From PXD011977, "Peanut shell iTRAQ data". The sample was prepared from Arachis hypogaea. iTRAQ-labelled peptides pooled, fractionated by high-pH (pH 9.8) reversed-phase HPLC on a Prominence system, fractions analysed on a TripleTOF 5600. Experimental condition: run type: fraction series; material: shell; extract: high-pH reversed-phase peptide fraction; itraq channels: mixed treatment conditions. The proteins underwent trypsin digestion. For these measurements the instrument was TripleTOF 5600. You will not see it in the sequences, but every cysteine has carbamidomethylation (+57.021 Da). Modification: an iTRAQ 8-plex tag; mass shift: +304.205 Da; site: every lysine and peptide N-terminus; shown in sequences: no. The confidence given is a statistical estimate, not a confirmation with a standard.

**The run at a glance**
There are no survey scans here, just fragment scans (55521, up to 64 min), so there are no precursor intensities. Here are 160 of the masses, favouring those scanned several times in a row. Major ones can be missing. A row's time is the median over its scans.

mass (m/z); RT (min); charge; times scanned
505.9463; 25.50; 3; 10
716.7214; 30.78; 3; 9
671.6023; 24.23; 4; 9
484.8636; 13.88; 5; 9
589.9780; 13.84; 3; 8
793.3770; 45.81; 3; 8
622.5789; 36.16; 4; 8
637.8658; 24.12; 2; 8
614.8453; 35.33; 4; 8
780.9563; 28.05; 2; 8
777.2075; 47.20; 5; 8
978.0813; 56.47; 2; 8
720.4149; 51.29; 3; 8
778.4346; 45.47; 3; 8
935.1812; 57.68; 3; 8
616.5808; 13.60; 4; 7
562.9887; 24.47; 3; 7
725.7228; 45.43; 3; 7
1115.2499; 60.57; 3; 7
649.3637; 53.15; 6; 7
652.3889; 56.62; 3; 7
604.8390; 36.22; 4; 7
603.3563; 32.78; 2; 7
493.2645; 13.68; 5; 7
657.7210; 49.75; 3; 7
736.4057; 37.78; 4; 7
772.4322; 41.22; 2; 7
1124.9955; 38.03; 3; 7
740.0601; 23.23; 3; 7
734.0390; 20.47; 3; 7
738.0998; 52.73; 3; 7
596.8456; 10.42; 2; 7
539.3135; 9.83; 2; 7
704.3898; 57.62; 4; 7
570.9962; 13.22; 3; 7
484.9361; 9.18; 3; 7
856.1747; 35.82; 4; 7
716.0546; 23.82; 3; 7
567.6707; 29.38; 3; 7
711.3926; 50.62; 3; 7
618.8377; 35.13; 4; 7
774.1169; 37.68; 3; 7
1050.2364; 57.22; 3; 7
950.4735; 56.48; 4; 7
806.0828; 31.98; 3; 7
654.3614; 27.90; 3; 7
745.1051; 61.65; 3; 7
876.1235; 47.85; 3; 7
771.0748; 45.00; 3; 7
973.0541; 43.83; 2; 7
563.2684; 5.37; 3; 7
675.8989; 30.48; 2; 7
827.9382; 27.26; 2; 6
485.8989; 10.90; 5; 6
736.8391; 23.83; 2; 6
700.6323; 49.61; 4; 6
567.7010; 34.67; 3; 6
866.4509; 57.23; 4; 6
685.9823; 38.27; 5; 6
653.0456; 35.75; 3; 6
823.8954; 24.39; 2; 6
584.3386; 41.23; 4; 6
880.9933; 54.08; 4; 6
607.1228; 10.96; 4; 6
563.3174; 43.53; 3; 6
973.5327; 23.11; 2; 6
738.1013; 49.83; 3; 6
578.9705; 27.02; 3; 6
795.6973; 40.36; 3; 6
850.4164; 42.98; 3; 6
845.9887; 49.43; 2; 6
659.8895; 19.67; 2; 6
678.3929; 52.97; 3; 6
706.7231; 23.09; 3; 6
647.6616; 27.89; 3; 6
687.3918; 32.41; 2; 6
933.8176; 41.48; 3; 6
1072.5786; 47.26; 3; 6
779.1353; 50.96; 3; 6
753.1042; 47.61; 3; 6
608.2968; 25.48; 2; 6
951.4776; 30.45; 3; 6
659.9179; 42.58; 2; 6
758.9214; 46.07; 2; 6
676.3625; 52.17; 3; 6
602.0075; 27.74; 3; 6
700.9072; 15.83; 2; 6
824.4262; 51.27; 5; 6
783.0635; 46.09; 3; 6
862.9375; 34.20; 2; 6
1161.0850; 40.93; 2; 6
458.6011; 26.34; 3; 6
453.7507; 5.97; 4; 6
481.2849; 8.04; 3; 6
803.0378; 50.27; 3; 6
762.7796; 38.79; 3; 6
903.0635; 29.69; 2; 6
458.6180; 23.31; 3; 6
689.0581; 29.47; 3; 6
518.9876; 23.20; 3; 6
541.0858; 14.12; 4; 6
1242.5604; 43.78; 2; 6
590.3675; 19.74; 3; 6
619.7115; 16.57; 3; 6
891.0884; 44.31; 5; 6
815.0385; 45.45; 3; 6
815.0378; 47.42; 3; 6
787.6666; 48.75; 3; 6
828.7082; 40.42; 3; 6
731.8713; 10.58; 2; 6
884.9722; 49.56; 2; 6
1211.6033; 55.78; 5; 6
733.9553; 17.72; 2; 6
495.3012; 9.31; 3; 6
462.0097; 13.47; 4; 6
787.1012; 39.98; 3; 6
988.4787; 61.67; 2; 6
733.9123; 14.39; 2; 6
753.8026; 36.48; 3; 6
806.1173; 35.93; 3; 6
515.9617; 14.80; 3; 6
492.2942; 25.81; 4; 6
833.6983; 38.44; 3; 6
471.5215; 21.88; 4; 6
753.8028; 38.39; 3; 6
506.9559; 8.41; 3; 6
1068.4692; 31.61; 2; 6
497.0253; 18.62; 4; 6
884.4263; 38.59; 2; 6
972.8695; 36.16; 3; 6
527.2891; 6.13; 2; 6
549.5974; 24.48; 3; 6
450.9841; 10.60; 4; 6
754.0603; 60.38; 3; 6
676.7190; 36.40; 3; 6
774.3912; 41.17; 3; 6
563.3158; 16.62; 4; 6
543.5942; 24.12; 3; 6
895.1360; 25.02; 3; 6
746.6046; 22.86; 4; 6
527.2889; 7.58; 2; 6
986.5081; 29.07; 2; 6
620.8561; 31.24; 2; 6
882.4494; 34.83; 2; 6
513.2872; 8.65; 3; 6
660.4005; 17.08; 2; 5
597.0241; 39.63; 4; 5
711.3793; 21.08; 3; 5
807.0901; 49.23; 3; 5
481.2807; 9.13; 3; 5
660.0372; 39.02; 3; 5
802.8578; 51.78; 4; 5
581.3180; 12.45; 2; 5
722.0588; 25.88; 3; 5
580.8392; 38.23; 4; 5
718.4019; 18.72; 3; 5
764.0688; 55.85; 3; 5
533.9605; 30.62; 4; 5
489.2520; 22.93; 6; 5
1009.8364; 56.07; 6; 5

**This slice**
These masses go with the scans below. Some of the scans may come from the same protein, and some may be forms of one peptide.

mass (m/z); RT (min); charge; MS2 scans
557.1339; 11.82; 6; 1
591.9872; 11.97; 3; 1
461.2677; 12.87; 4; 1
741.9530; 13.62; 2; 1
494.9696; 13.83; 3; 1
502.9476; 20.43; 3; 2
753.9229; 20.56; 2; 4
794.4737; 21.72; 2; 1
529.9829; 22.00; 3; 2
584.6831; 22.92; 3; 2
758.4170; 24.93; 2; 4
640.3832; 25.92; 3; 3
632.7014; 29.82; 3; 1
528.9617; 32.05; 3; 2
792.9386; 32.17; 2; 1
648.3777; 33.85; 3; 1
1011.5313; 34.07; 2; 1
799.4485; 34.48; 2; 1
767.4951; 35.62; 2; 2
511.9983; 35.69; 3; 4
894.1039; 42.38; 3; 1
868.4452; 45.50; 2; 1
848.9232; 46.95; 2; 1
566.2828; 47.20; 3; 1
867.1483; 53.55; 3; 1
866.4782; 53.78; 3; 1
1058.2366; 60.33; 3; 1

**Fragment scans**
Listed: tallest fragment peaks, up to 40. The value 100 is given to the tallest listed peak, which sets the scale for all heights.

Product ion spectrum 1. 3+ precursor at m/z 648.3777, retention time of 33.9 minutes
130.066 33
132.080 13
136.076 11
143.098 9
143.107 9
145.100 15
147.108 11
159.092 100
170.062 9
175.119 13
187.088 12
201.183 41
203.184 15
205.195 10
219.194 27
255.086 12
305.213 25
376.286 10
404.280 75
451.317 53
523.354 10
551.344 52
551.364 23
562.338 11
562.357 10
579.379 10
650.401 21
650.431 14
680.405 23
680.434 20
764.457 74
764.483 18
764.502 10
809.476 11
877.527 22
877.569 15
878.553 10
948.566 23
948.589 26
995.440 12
Assignments: {"y1+": 451.32, "y2+": 579.38, "y3+": 680.43, "y4+": 809.48, "b1+": 404.28, "b2+": 551.34, "b5+": 764.46, "b7+": 948.59, "y2-NH3+": 562.36, "a1+": 376.29, "a2+": 523.35, "W immonium": 159.09, "tag ion": 305.21}
Possible identities:
1. VFVGGLAWETQK | 0.99

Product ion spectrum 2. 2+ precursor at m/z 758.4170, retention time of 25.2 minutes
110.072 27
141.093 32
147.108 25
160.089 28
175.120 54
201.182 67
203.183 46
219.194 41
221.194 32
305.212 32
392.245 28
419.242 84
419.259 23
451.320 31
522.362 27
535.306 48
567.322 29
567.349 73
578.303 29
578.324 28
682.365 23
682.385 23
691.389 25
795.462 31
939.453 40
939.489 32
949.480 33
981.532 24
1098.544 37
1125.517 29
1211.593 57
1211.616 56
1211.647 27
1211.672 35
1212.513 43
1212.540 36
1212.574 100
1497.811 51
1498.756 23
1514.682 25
Assignments: {"y1+": 175.12, "y4+": 535.31, "y8+": 949.48, "b2+": 567.35, "b4+": 795.46, "b6+": 981.53}
Possible identities:
1. VYEVDAVNFR | 0.35

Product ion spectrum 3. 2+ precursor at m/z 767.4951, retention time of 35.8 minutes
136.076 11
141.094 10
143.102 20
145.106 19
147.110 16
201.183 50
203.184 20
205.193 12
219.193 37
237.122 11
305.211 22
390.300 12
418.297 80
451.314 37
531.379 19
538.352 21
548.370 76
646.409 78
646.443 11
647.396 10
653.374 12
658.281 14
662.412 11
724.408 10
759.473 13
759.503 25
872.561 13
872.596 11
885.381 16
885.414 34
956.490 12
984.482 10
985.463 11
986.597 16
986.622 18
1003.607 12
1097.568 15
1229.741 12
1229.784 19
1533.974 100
Assignments: {"y1+": 451.31, "y2+": 548.37, "y3+": 662.41, "y6+": 1003.61, "b1+": 418.30, "b2+": 531.38, "b3+": 646.41, "b4+": 759.50, "b5+": 872.56, "b6+": 986.62, "y6-NH3+": 986.60, "a1+": 390.30, "prec+": 1533.97, "tag ion": 305.21}
Possible identities:
1. LIDILNPK | 0.99

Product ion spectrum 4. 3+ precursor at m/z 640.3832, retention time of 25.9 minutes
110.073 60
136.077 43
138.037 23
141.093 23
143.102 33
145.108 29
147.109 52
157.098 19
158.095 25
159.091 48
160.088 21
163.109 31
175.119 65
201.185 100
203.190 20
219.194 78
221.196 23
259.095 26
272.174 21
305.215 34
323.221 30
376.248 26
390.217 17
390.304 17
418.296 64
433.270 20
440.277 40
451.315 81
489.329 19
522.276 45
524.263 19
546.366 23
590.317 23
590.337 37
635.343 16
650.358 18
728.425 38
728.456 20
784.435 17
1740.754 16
Assignments: {"y1+": 451.32, "b1+": 376.25, "b2+": 489.33, "b3+": 546.37, "W immonium": 159.09, "tag ion": 305.22}
Possible identities:
1. ALGLQQNVGWPK | 0.45

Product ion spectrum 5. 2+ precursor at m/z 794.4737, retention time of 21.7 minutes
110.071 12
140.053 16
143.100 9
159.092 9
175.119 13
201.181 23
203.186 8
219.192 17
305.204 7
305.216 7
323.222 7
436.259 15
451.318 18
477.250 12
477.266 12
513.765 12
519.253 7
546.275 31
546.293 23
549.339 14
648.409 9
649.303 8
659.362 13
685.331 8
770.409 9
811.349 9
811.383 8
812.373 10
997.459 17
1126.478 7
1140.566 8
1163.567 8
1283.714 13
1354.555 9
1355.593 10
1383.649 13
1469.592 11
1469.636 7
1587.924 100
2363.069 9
Assignments: {"y1+": 451.32, "b1+": 436.26, "b2+": 549.34, "b3+": 648.41}
Possible identities:
1. MLVTTVGMK | 0.90

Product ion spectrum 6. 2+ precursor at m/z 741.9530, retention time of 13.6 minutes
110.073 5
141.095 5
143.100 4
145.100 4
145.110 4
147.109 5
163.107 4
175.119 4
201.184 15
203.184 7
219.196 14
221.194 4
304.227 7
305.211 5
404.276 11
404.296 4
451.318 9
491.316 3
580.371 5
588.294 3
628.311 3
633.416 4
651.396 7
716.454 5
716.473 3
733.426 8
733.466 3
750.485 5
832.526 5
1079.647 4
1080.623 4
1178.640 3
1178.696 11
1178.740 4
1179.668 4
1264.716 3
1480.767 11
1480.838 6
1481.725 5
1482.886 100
Assignments: {"y1+": 451.32, "y2+": 580.37, "y3+": 651.40, "b1+": 404.28, "b2+": 491.32, "b4+": 733.43, "tag ion": 305.21}
Possible identities:
1. VSLEVAEK | 0.90

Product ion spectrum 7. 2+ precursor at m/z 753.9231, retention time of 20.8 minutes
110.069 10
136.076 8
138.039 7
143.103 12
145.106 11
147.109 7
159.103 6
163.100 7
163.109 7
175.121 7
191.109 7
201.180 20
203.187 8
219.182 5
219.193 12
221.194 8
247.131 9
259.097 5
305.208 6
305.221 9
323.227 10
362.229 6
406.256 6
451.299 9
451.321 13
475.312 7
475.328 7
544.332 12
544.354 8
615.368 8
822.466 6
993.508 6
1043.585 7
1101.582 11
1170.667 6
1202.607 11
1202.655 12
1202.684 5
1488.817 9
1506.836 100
Assignments: {"y1+": 175.12, "y10+": 1101.58, "b1+": 406.26, "b3-H2O+": 615.37, "b9-NH3+": 1202.61, "prec+": 1506.84}
Possible identities:
1. TNLAANMAQLR | 0.60

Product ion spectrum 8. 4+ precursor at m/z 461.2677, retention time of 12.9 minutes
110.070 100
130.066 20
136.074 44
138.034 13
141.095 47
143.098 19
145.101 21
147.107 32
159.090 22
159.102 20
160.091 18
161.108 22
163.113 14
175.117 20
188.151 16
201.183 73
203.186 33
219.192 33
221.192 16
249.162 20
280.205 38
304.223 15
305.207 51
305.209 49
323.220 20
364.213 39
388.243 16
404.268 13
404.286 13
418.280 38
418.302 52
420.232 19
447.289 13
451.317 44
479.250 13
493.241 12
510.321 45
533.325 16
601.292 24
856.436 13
Assignments: {"y1+": 175.12, "y5+": 601.29, "b1+": 404.29, "b2+": 533.33, "Y immonium": 136.07}
Possible identities:
1. VEYKLPEEAR | 0.90

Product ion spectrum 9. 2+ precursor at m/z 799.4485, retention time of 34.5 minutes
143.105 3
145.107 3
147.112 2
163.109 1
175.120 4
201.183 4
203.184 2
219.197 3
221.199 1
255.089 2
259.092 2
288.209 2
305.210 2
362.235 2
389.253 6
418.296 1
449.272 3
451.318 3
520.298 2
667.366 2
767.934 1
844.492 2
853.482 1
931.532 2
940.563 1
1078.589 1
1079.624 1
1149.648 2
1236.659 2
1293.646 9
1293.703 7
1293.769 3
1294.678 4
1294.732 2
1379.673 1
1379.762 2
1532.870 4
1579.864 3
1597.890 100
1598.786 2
Assignments: {"y1+": 175.12, "y2+": 288.21, "y3+": 389.25, "y7+": 844.49, "y8+": 931.53, "y9+": 1078.59, "y10+": 1149.65, "y11+": 1236.66, "b1+": 362.24, "b2+": 449.27, "b3+": 520.30, "b4+": 667.37, "b6+": 853.48, "b10-NH3+": 1293.65, "prec+": 1597.89}
Possible identities:
1. GSAFSVIQDTLR | 0.99

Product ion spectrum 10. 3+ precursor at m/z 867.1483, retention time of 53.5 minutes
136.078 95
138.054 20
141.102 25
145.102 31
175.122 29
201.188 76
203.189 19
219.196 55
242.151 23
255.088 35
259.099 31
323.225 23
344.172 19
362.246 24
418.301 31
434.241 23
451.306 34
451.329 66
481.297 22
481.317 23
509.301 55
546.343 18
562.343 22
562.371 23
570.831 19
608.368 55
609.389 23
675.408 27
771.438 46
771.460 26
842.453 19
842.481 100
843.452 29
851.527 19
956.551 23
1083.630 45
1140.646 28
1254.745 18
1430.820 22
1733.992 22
Assignments: {"y1+": 451.33, "b2+": 509.30, "b3+": 608.37, "b4+": 771.44, "b5+": 842.48, "b7+": 1083.63, "b8+": 1140.65, "y2-NH3+": 562.34, "y6-H2O++": 481.30, "a2+": 481.32, "Y immonium": 136.08}
Possible identities:
1. GFVYALQGIYDSESALQK as its M+2 isotope | 0.70
2. GFVYALQGIYDSESALQ[Deamidated]K as its M+1 isotope | 0.10

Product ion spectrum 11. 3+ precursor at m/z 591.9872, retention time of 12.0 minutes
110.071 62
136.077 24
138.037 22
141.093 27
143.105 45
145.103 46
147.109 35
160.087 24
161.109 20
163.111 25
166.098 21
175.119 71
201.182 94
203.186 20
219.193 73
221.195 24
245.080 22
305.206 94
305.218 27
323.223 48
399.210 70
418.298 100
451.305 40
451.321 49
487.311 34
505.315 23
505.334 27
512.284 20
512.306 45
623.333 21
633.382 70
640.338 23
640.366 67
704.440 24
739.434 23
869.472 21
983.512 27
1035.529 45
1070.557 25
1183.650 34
Assignments: {"y1+": 175.12, "y3+": 399.21, "y4+": 512.28, "y6+": 739.43, "b1+": 418.30, "b2+": 505.33, "b3+": 633.38, "b7+": 1035.53, "y5-NH3+": 623.33, "b2-H2O+": 487.31, "H immonium": 110.07}
Possible identities:
1. LSQASDEVQLSHR | 0.50
2. ISQASDEVQLSHR | 0.50

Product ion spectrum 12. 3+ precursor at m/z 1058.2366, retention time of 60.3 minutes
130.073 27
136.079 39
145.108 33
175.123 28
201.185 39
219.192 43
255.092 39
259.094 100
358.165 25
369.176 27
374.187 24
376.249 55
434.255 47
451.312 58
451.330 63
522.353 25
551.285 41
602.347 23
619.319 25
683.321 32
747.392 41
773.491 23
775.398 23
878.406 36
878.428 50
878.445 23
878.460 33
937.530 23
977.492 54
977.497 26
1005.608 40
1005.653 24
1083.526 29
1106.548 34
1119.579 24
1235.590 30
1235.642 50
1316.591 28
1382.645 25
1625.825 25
Assignments: {"y1+": 451.31, "y6+": 1005.61, "b1+": 434.26, "b4+": 747.39, "b5+": 878.43, "b6+": 977.50, "b7+": 1106.55, "b8+": 1235.59, "b9+": 1382.65}
Possible identities:
1. EANQMVEEFMLAANVSVAEQILK | 0.90

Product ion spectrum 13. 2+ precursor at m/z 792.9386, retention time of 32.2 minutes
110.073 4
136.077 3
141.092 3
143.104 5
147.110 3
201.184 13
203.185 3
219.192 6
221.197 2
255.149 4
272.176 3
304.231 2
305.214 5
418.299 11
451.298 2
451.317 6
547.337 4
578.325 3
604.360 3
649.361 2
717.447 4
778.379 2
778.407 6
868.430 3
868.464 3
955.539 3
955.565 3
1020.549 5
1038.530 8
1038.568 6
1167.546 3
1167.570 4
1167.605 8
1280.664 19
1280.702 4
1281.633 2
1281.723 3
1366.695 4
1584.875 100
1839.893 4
Assignments: {"y2+": 272.18, "y7+": 868.43, "y9+": 1038.53, "y10+": 1167.57, "b1+": 418.30, "b2+": 547.34, "b3+": 604.36, "b4+": 717.45, "y2-NH3+": 255.15, "prec+": 1584.88, "Y immonium": 136.08, "tag ion": 305.21}
Possible identities:
1. LEGIYTFGQPR | 0.99

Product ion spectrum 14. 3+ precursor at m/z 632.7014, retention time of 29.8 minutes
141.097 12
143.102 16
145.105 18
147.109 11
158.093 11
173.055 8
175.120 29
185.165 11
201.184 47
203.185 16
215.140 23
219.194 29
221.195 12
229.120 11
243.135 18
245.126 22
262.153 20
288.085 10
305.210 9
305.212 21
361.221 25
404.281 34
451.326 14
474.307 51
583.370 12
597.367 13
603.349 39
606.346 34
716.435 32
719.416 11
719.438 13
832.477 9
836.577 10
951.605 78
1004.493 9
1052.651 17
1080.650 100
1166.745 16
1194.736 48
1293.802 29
Assignments: {"y1+": 451.33, "b3+": 606.35, "b4+": 719.42, "tag ion": 305.21}
Possible identities:
1. ETAIQQIVEEK | 0.90

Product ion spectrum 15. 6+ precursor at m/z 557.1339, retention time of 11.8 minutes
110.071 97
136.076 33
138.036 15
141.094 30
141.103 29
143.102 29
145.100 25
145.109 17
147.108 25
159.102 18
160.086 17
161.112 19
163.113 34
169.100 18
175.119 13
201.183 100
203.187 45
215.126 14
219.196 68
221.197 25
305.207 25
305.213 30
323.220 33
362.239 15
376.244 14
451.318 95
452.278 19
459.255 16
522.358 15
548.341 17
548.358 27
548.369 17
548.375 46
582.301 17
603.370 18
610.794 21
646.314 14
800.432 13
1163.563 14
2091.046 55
Assignments: {"y1+": 451.32, "y2+": 548.37, "b5++": 459.26, "b7+": 1163.56, "b8++": 610.79, "b9++": 646.31, "b13+": 2091.05, "H immonium": 110.07, "tag ion": 305.21}
Possible identities:
1. RTPEEMN[Deamidated]GAHKDDPAPTSFVPK | 0.90

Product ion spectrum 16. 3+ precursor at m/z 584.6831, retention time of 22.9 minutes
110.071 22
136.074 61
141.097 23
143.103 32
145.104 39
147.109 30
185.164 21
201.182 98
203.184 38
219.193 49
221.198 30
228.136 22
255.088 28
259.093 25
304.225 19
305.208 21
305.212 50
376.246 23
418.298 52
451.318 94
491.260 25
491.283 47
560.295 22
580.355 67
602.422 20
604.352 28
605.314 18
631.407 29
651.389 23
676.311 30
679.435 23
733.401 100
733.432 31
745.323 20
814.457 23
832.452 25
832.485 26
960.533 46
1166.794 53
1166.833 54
Assignments: {"y1+": 451.32, "y2+": 580.36, "y3+": 679.44, "b1+": 376.25, "b2+": 491.28, "b3+": 604.35, "b4+": 733.40, "b5+": 832.49, "b6+": 960.53, "b5-H2O+": 814.46, "tag ion": 305.21}
Possible identities:
1. ADLEVQLVEK | 0.99

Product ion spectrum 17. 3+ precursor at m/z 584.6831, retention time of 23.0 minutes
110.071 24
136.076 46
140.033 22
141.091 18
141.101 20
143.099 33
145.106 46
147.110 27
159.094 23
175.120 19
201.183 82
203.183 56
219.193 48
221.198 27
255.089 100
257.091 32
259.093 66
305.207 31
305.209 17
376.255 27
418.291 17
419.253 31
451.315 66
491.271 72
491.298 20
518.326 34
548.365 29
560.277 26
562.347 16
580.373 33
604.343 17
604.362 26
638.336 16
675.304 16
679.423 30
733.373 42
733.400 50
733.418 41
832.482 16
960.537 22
The same precursor as scan 16 and at about the same time. Shared peaks include scan 16's b1+, b2+, b3+, b4+, b5+, b6+, y1+ and y3+.
Assignments: {"y1+": 451.32, "y3+": 679.42, "b1+": 376.26, "b2+": 491.27, "b3+": 604.36, "b4+": 733.40, "b5+": 832.48, "b6+": 960.54, "y2-H2O+": 562.35}
Possible identities:
1. ADLEVQLVEK | 0.99

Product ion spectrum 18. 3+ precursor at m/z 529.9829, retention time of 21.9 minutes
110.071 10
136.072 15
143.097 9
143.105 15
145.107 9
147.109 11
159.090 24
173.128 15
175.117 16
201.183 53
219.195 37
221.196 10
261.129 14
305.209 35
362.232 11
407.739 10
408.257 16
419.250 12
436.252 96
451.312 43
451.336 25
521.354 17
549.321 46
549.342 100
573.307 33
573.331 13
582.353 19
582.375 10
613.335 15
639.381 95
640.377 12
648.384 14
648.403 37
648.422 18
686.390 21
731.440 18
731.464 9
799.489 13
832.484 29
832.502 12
Same neutral mass as scan 5, in a different charge state and at about the same time. Shared peaks include that scan's b1+, b2+, b3+ and y1+.
Assignments: {"y1+": 451.31, "y2+": 582.35, "y3+": 639.38, "b1+": 436.25, "b2+": 549.34, "b3+": 648.40, "b4-H2O+": 731.44, "b5-H2O+": 832.48, "a1+": 408.26, "tag ion": 305.21}
Possible identities:
1. MLVTTVGMK | 0.99

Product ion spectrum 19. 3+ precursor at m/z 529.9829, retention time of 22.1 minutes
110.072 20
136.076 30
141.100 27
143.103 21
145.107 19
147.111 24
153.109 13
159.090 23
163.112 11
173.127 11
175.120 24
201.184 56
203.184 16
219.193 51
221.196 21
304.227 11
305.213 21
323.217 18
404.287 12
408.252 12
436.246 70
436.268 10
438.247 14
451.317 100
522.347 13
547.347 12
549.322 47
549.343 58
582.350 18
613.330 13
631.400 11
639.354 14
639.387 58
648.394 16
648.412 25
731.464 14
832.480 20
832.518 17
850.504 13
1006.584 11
Same precursor as scan 18 and at about the same time. Recurring here: scan 18's b1+, b2+, b3+, y1+, y2+ and y3+.
Assignments: {"y1+": 451.32, "y2+": 582.35, "y3+": 639.39, "b1+": 436.25, "b2+": 549.34, "b3+": 648.41, "b5+": 850.50, "b7+": 1006.58, "b5-H2O+": 832.48, "a1+": 408.25, "tag ion": 305.21}
Possible identities:
1. MLVTTVGMK | 0.99

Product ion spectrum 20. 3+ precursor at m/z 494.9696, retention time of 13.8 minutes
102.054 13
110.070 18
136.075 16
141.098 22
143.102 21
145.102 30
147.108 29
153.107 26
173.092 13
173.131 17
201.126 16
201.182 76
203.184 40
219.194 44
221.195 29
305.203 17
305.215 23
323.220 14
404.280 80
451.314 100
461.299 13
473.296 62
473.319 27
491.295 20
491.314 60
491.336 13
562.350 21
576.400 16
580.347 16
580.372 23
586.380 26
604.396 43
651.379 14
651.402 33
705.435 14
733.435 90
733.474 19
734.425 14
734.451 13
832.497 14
The same neutral mass as scan 6, at another charge and at about the same time. Shared peaks include scan 6's b1+, b2+, b4+, y1+, y2+ and y3+.
Assignments: {"y1+": 451.31, "y2+": 580.37, "y3+": 651.40, "b1+": 404.28, "b2+": 491.31, "b3+": 604.40, "b4+": 733.44, "b5+": 832.50, "y2-H2O+": 562.35, "b2-H2O+": 473.30, "b3-H2O+": 586.38, "a3+": 576.40, "E immonium": 102.05}
Possible identities:
1. VSLEVAEK | 0.99

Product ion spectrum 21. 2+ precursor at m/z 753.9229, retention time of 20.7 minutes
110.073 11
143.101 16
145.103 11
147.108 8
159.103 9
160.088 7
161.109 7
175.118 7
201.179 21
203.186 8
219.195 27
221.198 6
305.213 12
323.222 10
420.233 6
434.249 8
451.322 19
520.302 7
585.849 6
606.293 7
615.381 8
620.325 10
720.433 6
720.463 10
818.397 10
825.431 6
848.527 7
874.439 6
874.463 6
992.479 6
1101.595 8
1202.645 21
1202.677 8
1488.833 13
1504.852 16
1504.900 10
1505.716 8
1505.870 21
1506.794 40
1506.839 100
Assignments: {"y1+": 175.12, "y8+": 874.46, "y10+": 1101.60, "b2+": 520.30, "b3-H2O+": 615.38, "prec+": 1506.84, "tag ion": 305.21}
Possible identities:
1. TNLAANMAQLR | 0.90

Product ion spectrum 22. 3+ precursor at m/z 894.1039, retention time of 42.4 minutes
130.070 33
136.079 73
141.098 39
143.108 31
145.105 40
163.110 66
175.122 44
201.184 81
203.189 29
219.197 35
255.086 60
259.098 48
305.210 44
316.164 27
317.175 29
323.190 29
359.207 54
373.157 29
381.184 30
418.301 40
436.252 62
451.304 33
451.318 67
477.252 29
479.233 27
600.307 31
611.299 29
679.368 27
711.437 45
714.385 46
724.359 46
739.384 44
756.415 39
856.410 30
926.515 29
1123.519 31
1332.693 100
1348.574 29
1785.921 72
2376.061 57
Assignments: {"y3+": 359.21, "y7+": 756.42, "y9+": 926.52, "y12+": 1332.69, "y13++": 724.36, "b1+": 436.25, "y7-NH3+": 739.38}
Possible identities:
1. MYGSLDFDDWGYGIPSGRPSR | 0.90

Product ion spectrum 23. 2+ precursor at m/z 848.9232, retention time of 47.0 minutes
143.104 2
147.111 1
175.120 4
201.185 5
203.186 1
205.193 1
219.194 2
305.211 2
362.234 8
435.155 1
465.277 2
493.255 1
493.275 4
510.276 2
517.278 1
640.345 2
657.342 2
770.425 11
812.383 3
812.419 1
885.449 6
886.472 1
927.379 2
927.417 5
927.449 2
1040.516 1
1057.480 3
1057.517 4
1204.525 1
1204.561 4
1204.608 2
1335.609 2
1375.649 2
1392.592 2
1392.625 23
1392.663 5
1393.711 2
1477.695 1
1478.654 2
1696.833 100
Assignments: {"y1+": 175.12, "y4+": 510.28, "y5+": 657.34, "y6+": 770.43, "y7+": 885.45, "y9+": 1057.48, "y10+": 1204.56, "y11+": 1335.61, "b1+": 362.23, "b2+": 493.28, "b3+": 640.35, "b5+": 812.38, "b6+": 927.42, "b7+": 1040.52, "b10+": 1375.65, "a2+": 465.28, "prec+": 1696.83, "internal FGDD": 435.16, "tag ion": 305.21}
Possible identities:
1. GMFGDDIFTSFR | 0.99

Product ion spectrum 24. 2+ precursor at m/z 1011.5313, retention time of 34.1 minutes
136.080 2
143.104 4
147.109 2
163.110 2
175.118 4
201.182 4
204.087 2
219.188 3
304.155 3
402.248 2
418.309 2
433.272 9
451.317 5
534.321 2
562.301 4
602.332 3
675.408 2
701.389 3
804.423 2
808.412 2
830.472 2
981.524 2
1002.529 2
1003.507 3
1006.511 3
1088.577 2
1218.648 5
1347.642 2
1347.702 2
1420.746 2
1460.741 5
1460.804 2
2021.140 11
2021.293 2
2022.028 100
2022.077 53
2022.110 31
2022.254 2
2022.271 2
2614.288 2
Assignments: {"y1+": 175.12, "y3+": 402.25, "y5+": 602.33, "y6+": 701.39, "y12+": 1347.64, "y13+": 1460.74, "b1+": 433.27, "b3+": 675.41, "b6+": 1006.51, "b10+": 1420.75, "a2+": 534.32, "prec-H2O++": 1002.53}
Possible identities:
1. QELEMASVEVAELNR | 0.90

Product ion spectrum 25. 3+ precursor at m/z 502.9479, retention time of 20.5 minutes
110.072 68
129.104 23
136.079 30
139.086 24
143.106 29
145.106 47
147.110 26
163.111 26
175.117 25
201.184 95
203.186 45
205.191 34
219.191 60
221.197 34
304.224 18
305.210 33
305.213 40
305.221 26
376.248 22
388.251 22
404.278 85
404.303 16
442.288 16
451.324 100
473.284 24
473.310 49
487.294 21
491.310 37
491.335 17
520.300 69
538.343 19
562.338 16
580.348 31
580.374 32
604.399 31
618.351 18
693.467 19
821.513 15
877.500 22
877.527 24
Assignments: {"y1+": 175.12, "y4+": 487.29, "y5+": 618.35, "b2+": 520.30, "tag ion": 305.21}
Possible identities:
1. TNLAANMAQLR | 0.90

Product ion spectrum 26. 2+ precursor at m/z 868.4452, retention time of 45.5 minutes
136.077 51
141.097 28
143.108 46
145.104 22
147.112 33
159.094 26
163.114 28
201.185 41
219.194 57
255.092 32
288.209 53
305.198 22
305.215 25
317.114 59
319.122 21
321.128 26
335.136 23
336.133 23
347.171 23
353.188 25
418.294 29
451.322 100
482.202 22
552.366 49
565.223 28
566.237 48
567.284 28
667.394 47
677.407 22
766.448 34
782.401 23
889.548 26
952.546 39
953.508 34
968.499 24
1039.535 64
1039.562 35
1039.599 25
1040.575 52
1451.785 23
Assignments: nothing assigned
Possible identities: unknown

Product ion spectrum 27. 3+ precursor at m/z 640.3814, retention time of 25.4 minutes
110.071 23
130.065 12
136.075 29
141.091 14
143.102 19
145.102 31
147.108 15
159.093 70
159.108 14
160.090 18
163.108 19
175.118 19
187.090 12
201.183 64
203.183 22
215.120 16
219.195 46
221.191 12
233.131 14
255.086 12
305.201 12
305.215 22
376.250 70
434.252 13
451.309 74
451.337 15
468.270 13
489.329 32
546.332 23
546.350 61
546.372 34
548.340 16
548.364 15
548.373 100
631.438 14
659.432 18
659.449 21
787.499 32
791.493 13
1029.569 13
Assignments: {"y2+": 548.37, "b1+": 376.25, "b2+": 489.33, "b3+": 546.35, "b4+": 659.43, "b5+": 787.50, "a4+": 631.44, "W immonium": 159.09}
Possible identities:
1. ALGLQQNVGWPK | 0.99

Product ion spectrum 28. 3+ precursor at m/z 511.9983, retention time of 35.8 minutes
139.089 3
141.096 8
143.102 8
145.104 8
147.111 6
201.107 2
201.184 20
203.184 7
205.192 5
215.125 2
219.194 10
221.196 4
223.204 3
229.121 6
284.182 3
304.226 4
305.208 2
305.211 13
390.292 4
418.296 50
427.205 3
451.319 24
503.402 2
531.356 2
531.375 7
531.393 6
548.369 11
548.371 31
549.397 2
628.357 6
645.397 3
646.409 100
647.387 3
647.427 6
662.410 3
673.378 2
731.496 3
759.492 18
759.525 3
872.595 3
Same neutral mass as scan 3, in a different charge state and at about the same time. Shared peaks include scan 3's b1+, b2+, b3+, b4+, y1+, y2+ and y3+.
Assignments: {"y1+": 451.32, "y2+": 548.37, "y3+": 662.41, "b1+": 418.30, "b2+": 531.38, "b3+": 646.41, "b4+": 759.49, "y3-NH3+": 645.40, "a4+": 731.50, "tag ion": 305.21}
Possible identities:
1. LIDILNPK | 0.99

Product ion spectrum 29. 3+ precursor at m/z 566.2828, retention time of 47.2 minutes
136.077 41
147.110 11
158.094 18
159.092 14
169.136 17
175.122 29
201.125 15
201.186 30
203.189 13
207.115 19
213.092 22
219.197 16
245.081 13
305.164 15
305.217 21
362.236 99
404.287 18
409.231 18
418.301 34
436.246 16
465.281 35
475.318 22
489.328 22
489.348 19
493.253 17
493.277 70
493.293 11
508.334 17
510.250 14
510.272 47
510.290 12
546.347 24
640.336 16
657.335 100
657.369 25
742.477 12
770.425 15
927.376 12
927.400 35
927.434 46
The same neutral mass as scan 23, in a different charge state and at about the same time. Shared peaks include scan 23's b1+, b2+, b3+, b6+, y1+, y4+, y5+ and y6+.
Assignments: {"y1+": 175.12, "y4+": 510.27, "y5+": 657.34, "y6+": 770.43, "b1+": 362.24, "b2+": 493.28, "b3+": 640.34, "b6+": 927.43, "y1-NH3+": 158.09, "y2-NH3+": 305.16, "y4-NH3+": 493.25, "a2+": 465.28}
Possible identities:
1. GMFGDDIFTSFR | 0.99

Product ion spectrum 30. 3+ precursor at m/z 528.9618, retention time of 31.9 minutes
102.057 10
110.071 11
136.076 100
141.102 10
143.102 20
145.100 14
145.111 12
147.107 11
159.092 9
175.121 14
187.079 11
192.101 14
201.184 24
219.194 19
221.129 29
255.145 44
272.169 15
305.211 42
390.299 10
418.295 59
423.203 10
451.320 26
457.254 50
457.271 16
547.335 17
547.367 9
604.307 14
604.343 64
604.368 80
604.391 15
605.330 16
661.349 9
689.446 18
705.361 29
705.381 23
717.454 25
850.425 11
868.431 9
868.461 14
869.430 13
The same neutral mass as scan 13, in a different charge state and at about the same time. Recurring here: scan 13's b1+, b2+, b3+, b4+, y2+ and y7+.
Assignments: {"y1+": 175.12, "y2+": 272.17, "y4+": 457.25, "y6+": 705.36, "y7+": 868.43, "b1+": 418.30, "b2+": 547.34, "b3+": 604.37, "b4+": 717.45, "y2-NH3+": 255.15, "y7-H2O+": 850.43, "a1+": 390.30, "a4+": 689.45, "E immonium": 102.06, "Y immonium": 136.08, "tag ion": 305.21}
Possible identities:
1. LEGIYTFGQPR | 0.99

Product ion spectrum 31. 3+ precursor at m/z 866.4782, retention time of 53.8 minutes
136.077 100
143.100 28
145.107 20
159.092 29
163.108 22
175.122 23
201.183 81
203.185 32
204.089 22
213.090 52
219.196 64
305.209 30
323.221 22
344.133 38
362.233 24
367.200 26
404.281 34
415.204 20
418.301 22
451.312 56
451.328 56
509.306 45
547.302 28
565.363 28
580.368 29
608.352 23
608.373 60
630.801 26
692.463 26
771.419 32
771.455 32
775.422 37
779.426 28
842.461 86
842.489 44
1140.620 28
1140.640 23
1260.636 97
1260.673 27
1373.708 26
Assignments: {"y1+": 451.31, "y3+": 692.46, "b1+": 362.23, "b2+": 509.31, "b3+": 608.37, "b4+": 771.42, "b5+": 842.46, "b8+": 1140.64, "a3+": 580.37, "Y immonium": 136.08}
Possible identities:
1. GFVYALQGIYDSESALQK | 0.90

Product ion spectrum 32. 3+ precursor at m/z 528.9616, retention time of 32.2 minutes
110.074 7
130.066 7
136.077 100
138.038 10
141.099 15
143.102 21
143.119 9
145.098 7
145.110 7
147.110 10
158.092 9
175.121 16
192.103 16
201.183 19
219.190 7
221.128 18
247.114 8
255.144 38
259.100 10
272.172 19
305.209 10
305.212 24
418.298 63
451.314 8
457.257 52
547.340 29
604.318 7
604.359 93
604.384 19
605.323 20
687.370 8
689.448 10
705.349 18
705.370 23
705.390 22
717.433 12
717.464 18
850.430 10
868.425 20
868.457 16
Same neutral mass as scan 13, in a different charge state and at about the same time. The peaks in common include scan 13's b1+, b2+, b3+, b4+, y2+ and y7+.
Assignments: {"y1+": 175.12, "y2+": 272.17, "y4+": 457.26, "y5+": 604.32, "y6+": 705.37, "y7+": 868.43, "b1+": 418.30, "b2+": 547.34, "b3+": 604.36, "b4+": 717.43, "y1-NH3+": 158.09, "y2-NH3+": 255.14, "y3-NH3++": 192.10, "y6-H2O+": 687.37, "y7-H2O+": 850.43, "a4+": 689.45, "Y immonium": 136.08, "tag ion": 305.21}
Possible identities:
1. LEGIYTFGQPR | 0.99

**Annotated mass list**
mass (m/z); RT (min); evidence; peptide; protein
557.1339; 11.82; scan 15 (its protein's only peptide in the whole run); RTPEEMN[Deamidated]GAHKDDPAPTSFVPK; a variant or close relative of 2-hydroxyacyl-CoA lyase (A0A444YYV3) (rests on one peptide)
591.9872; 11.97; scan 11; LSQASDEVQLSHR (I or L uncertain); NAB domain-containing protein (A0A444ZZG5)
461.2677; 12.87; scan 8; VEYKLPEEAR; Calcium-transporting ATPase (A0A444YHK9)
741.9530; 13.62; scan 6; VSLEVAEK; NAB domain-containing protein (A0A444ZZG5)
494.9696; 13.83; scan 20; VSLEVAEK; NAB domain-containing protein (A0A444ZZG5)
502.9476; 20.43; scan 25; TNLAANMAQLR; NAB domain-containing protein (A0A444ZZG5)
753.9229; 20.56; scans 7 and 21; TNLAANMAQLR; NAB domain-containing protein (A0A444ZZG5)
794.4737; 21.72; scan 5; MLVTTVGMK; Calcium-transporting ATPase (A0A444YHK9)
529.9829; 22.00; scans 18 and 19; MLVTTVGMK; Calcium-transporting ATPase (A0A444YHK9)
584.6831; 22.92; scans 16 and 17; ADLEVQLVEK; NAB domain-containing protein (A0A444ZZG5)
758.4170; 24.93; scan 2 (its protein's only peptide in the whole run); VYEVDAVNFR (only a guess); VQ domain-containing protein (A0A445ESR6), if the peptide is right (rests on one peptide)
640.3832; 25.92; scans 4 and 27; ALGLQQNVGWPK; a variant or close relative of RRM domain-containing protein (A0A444ZAA2)
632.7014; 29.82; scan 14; ETAIQQIVEEK; NAB domain-containing protein (A0A444ZZG5)
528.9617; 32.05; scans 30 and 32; LEGIYTFGQPR; RRM domain-containing protein (A0A444ZAA2)
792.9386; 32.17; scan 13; LEGIYTFGQPR; RRM domain-containing protein (A0A444ZAA2)
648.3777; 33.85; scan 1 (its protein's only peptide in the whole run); VFVGGLAWETQK; RRM domain-containing protein (A0A445E1J1) (rests on one peptide)
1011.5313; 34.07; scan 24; QELEMASVEVAELNR; NAB domain-containing protein (A0A444ZZG5)
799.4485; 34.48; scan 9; GSAFSVIQDTLR; NAB domain-containing protein (A0A444ZZG5)
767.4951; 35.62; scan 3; LIDILNPK; Phospho-2-dehydro-3-deoxyheptonate aldolase (A0A445BAL3)
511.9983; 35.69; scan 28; LIDILNPK; Phospho-2-dehydro-3-deoxyheptonate aldolase (A0A445BAL3)
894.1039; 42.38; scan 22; MYGSLDFDDWGYGIPSGRPSR; RRM domain-containing protein (A0A444ZAA2)
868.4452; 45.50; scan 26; unlabelled; -
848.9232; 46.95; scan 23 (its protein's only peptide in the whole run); GMFGDDIFTSFR; J domain-containing protein (A0A445EB96) (rests on one peptide)
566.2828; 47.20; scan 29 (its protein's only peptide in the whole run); GMFGDDIFTSFR; J domain-containing protein (A0A445EB96) (rests on one peptide)
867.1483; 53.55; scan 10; GFVYALQGIYDSESALQK as its M+2 isotope (uncertain); glucan endo-1,3-beta-D-glucosidase (A0A445B277), if the peptide is right
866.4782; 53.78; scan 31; GFVYALQGIYDSESALQK; glucan endo-1,3-beta-D-glucosidase (A0A445B277)
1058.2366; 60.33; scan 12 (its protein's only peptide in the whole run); EANQMVEEFMLAANVSVAEQILK; Exosome complex exonuclease RRP44 homolog A (A0A444WWE1) (rests on one peptide)

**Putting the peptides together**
- Scans 5, 8, 18 and 19: 2 peptides of Calcium-transporting ATPase (Ahy_B06g080286, A0A444YHK9). These scans cover residues 331-340 and 564-572 of its 1285 residues.
- Scans 6, 9, 11, 14, 16, 17, 20, 21, 24 and 25: 7 peptides of NAB domain-containing protein (Ahy_B03g064376, A0A444ZZG5). These scans cover residues 138-152, 239-249, 315-327, 685-694, 786-797, 991-998 and 1206-1216 of its 1275 residues. Scan 7 may belong here too.
- Scans 13, 22, 27, 30 and 32: 3 peptides of RRM domain-containing protein (Ahy_B05g079566, A0A444ZAA2) or of its close relatives. Scan 4 may belong here too.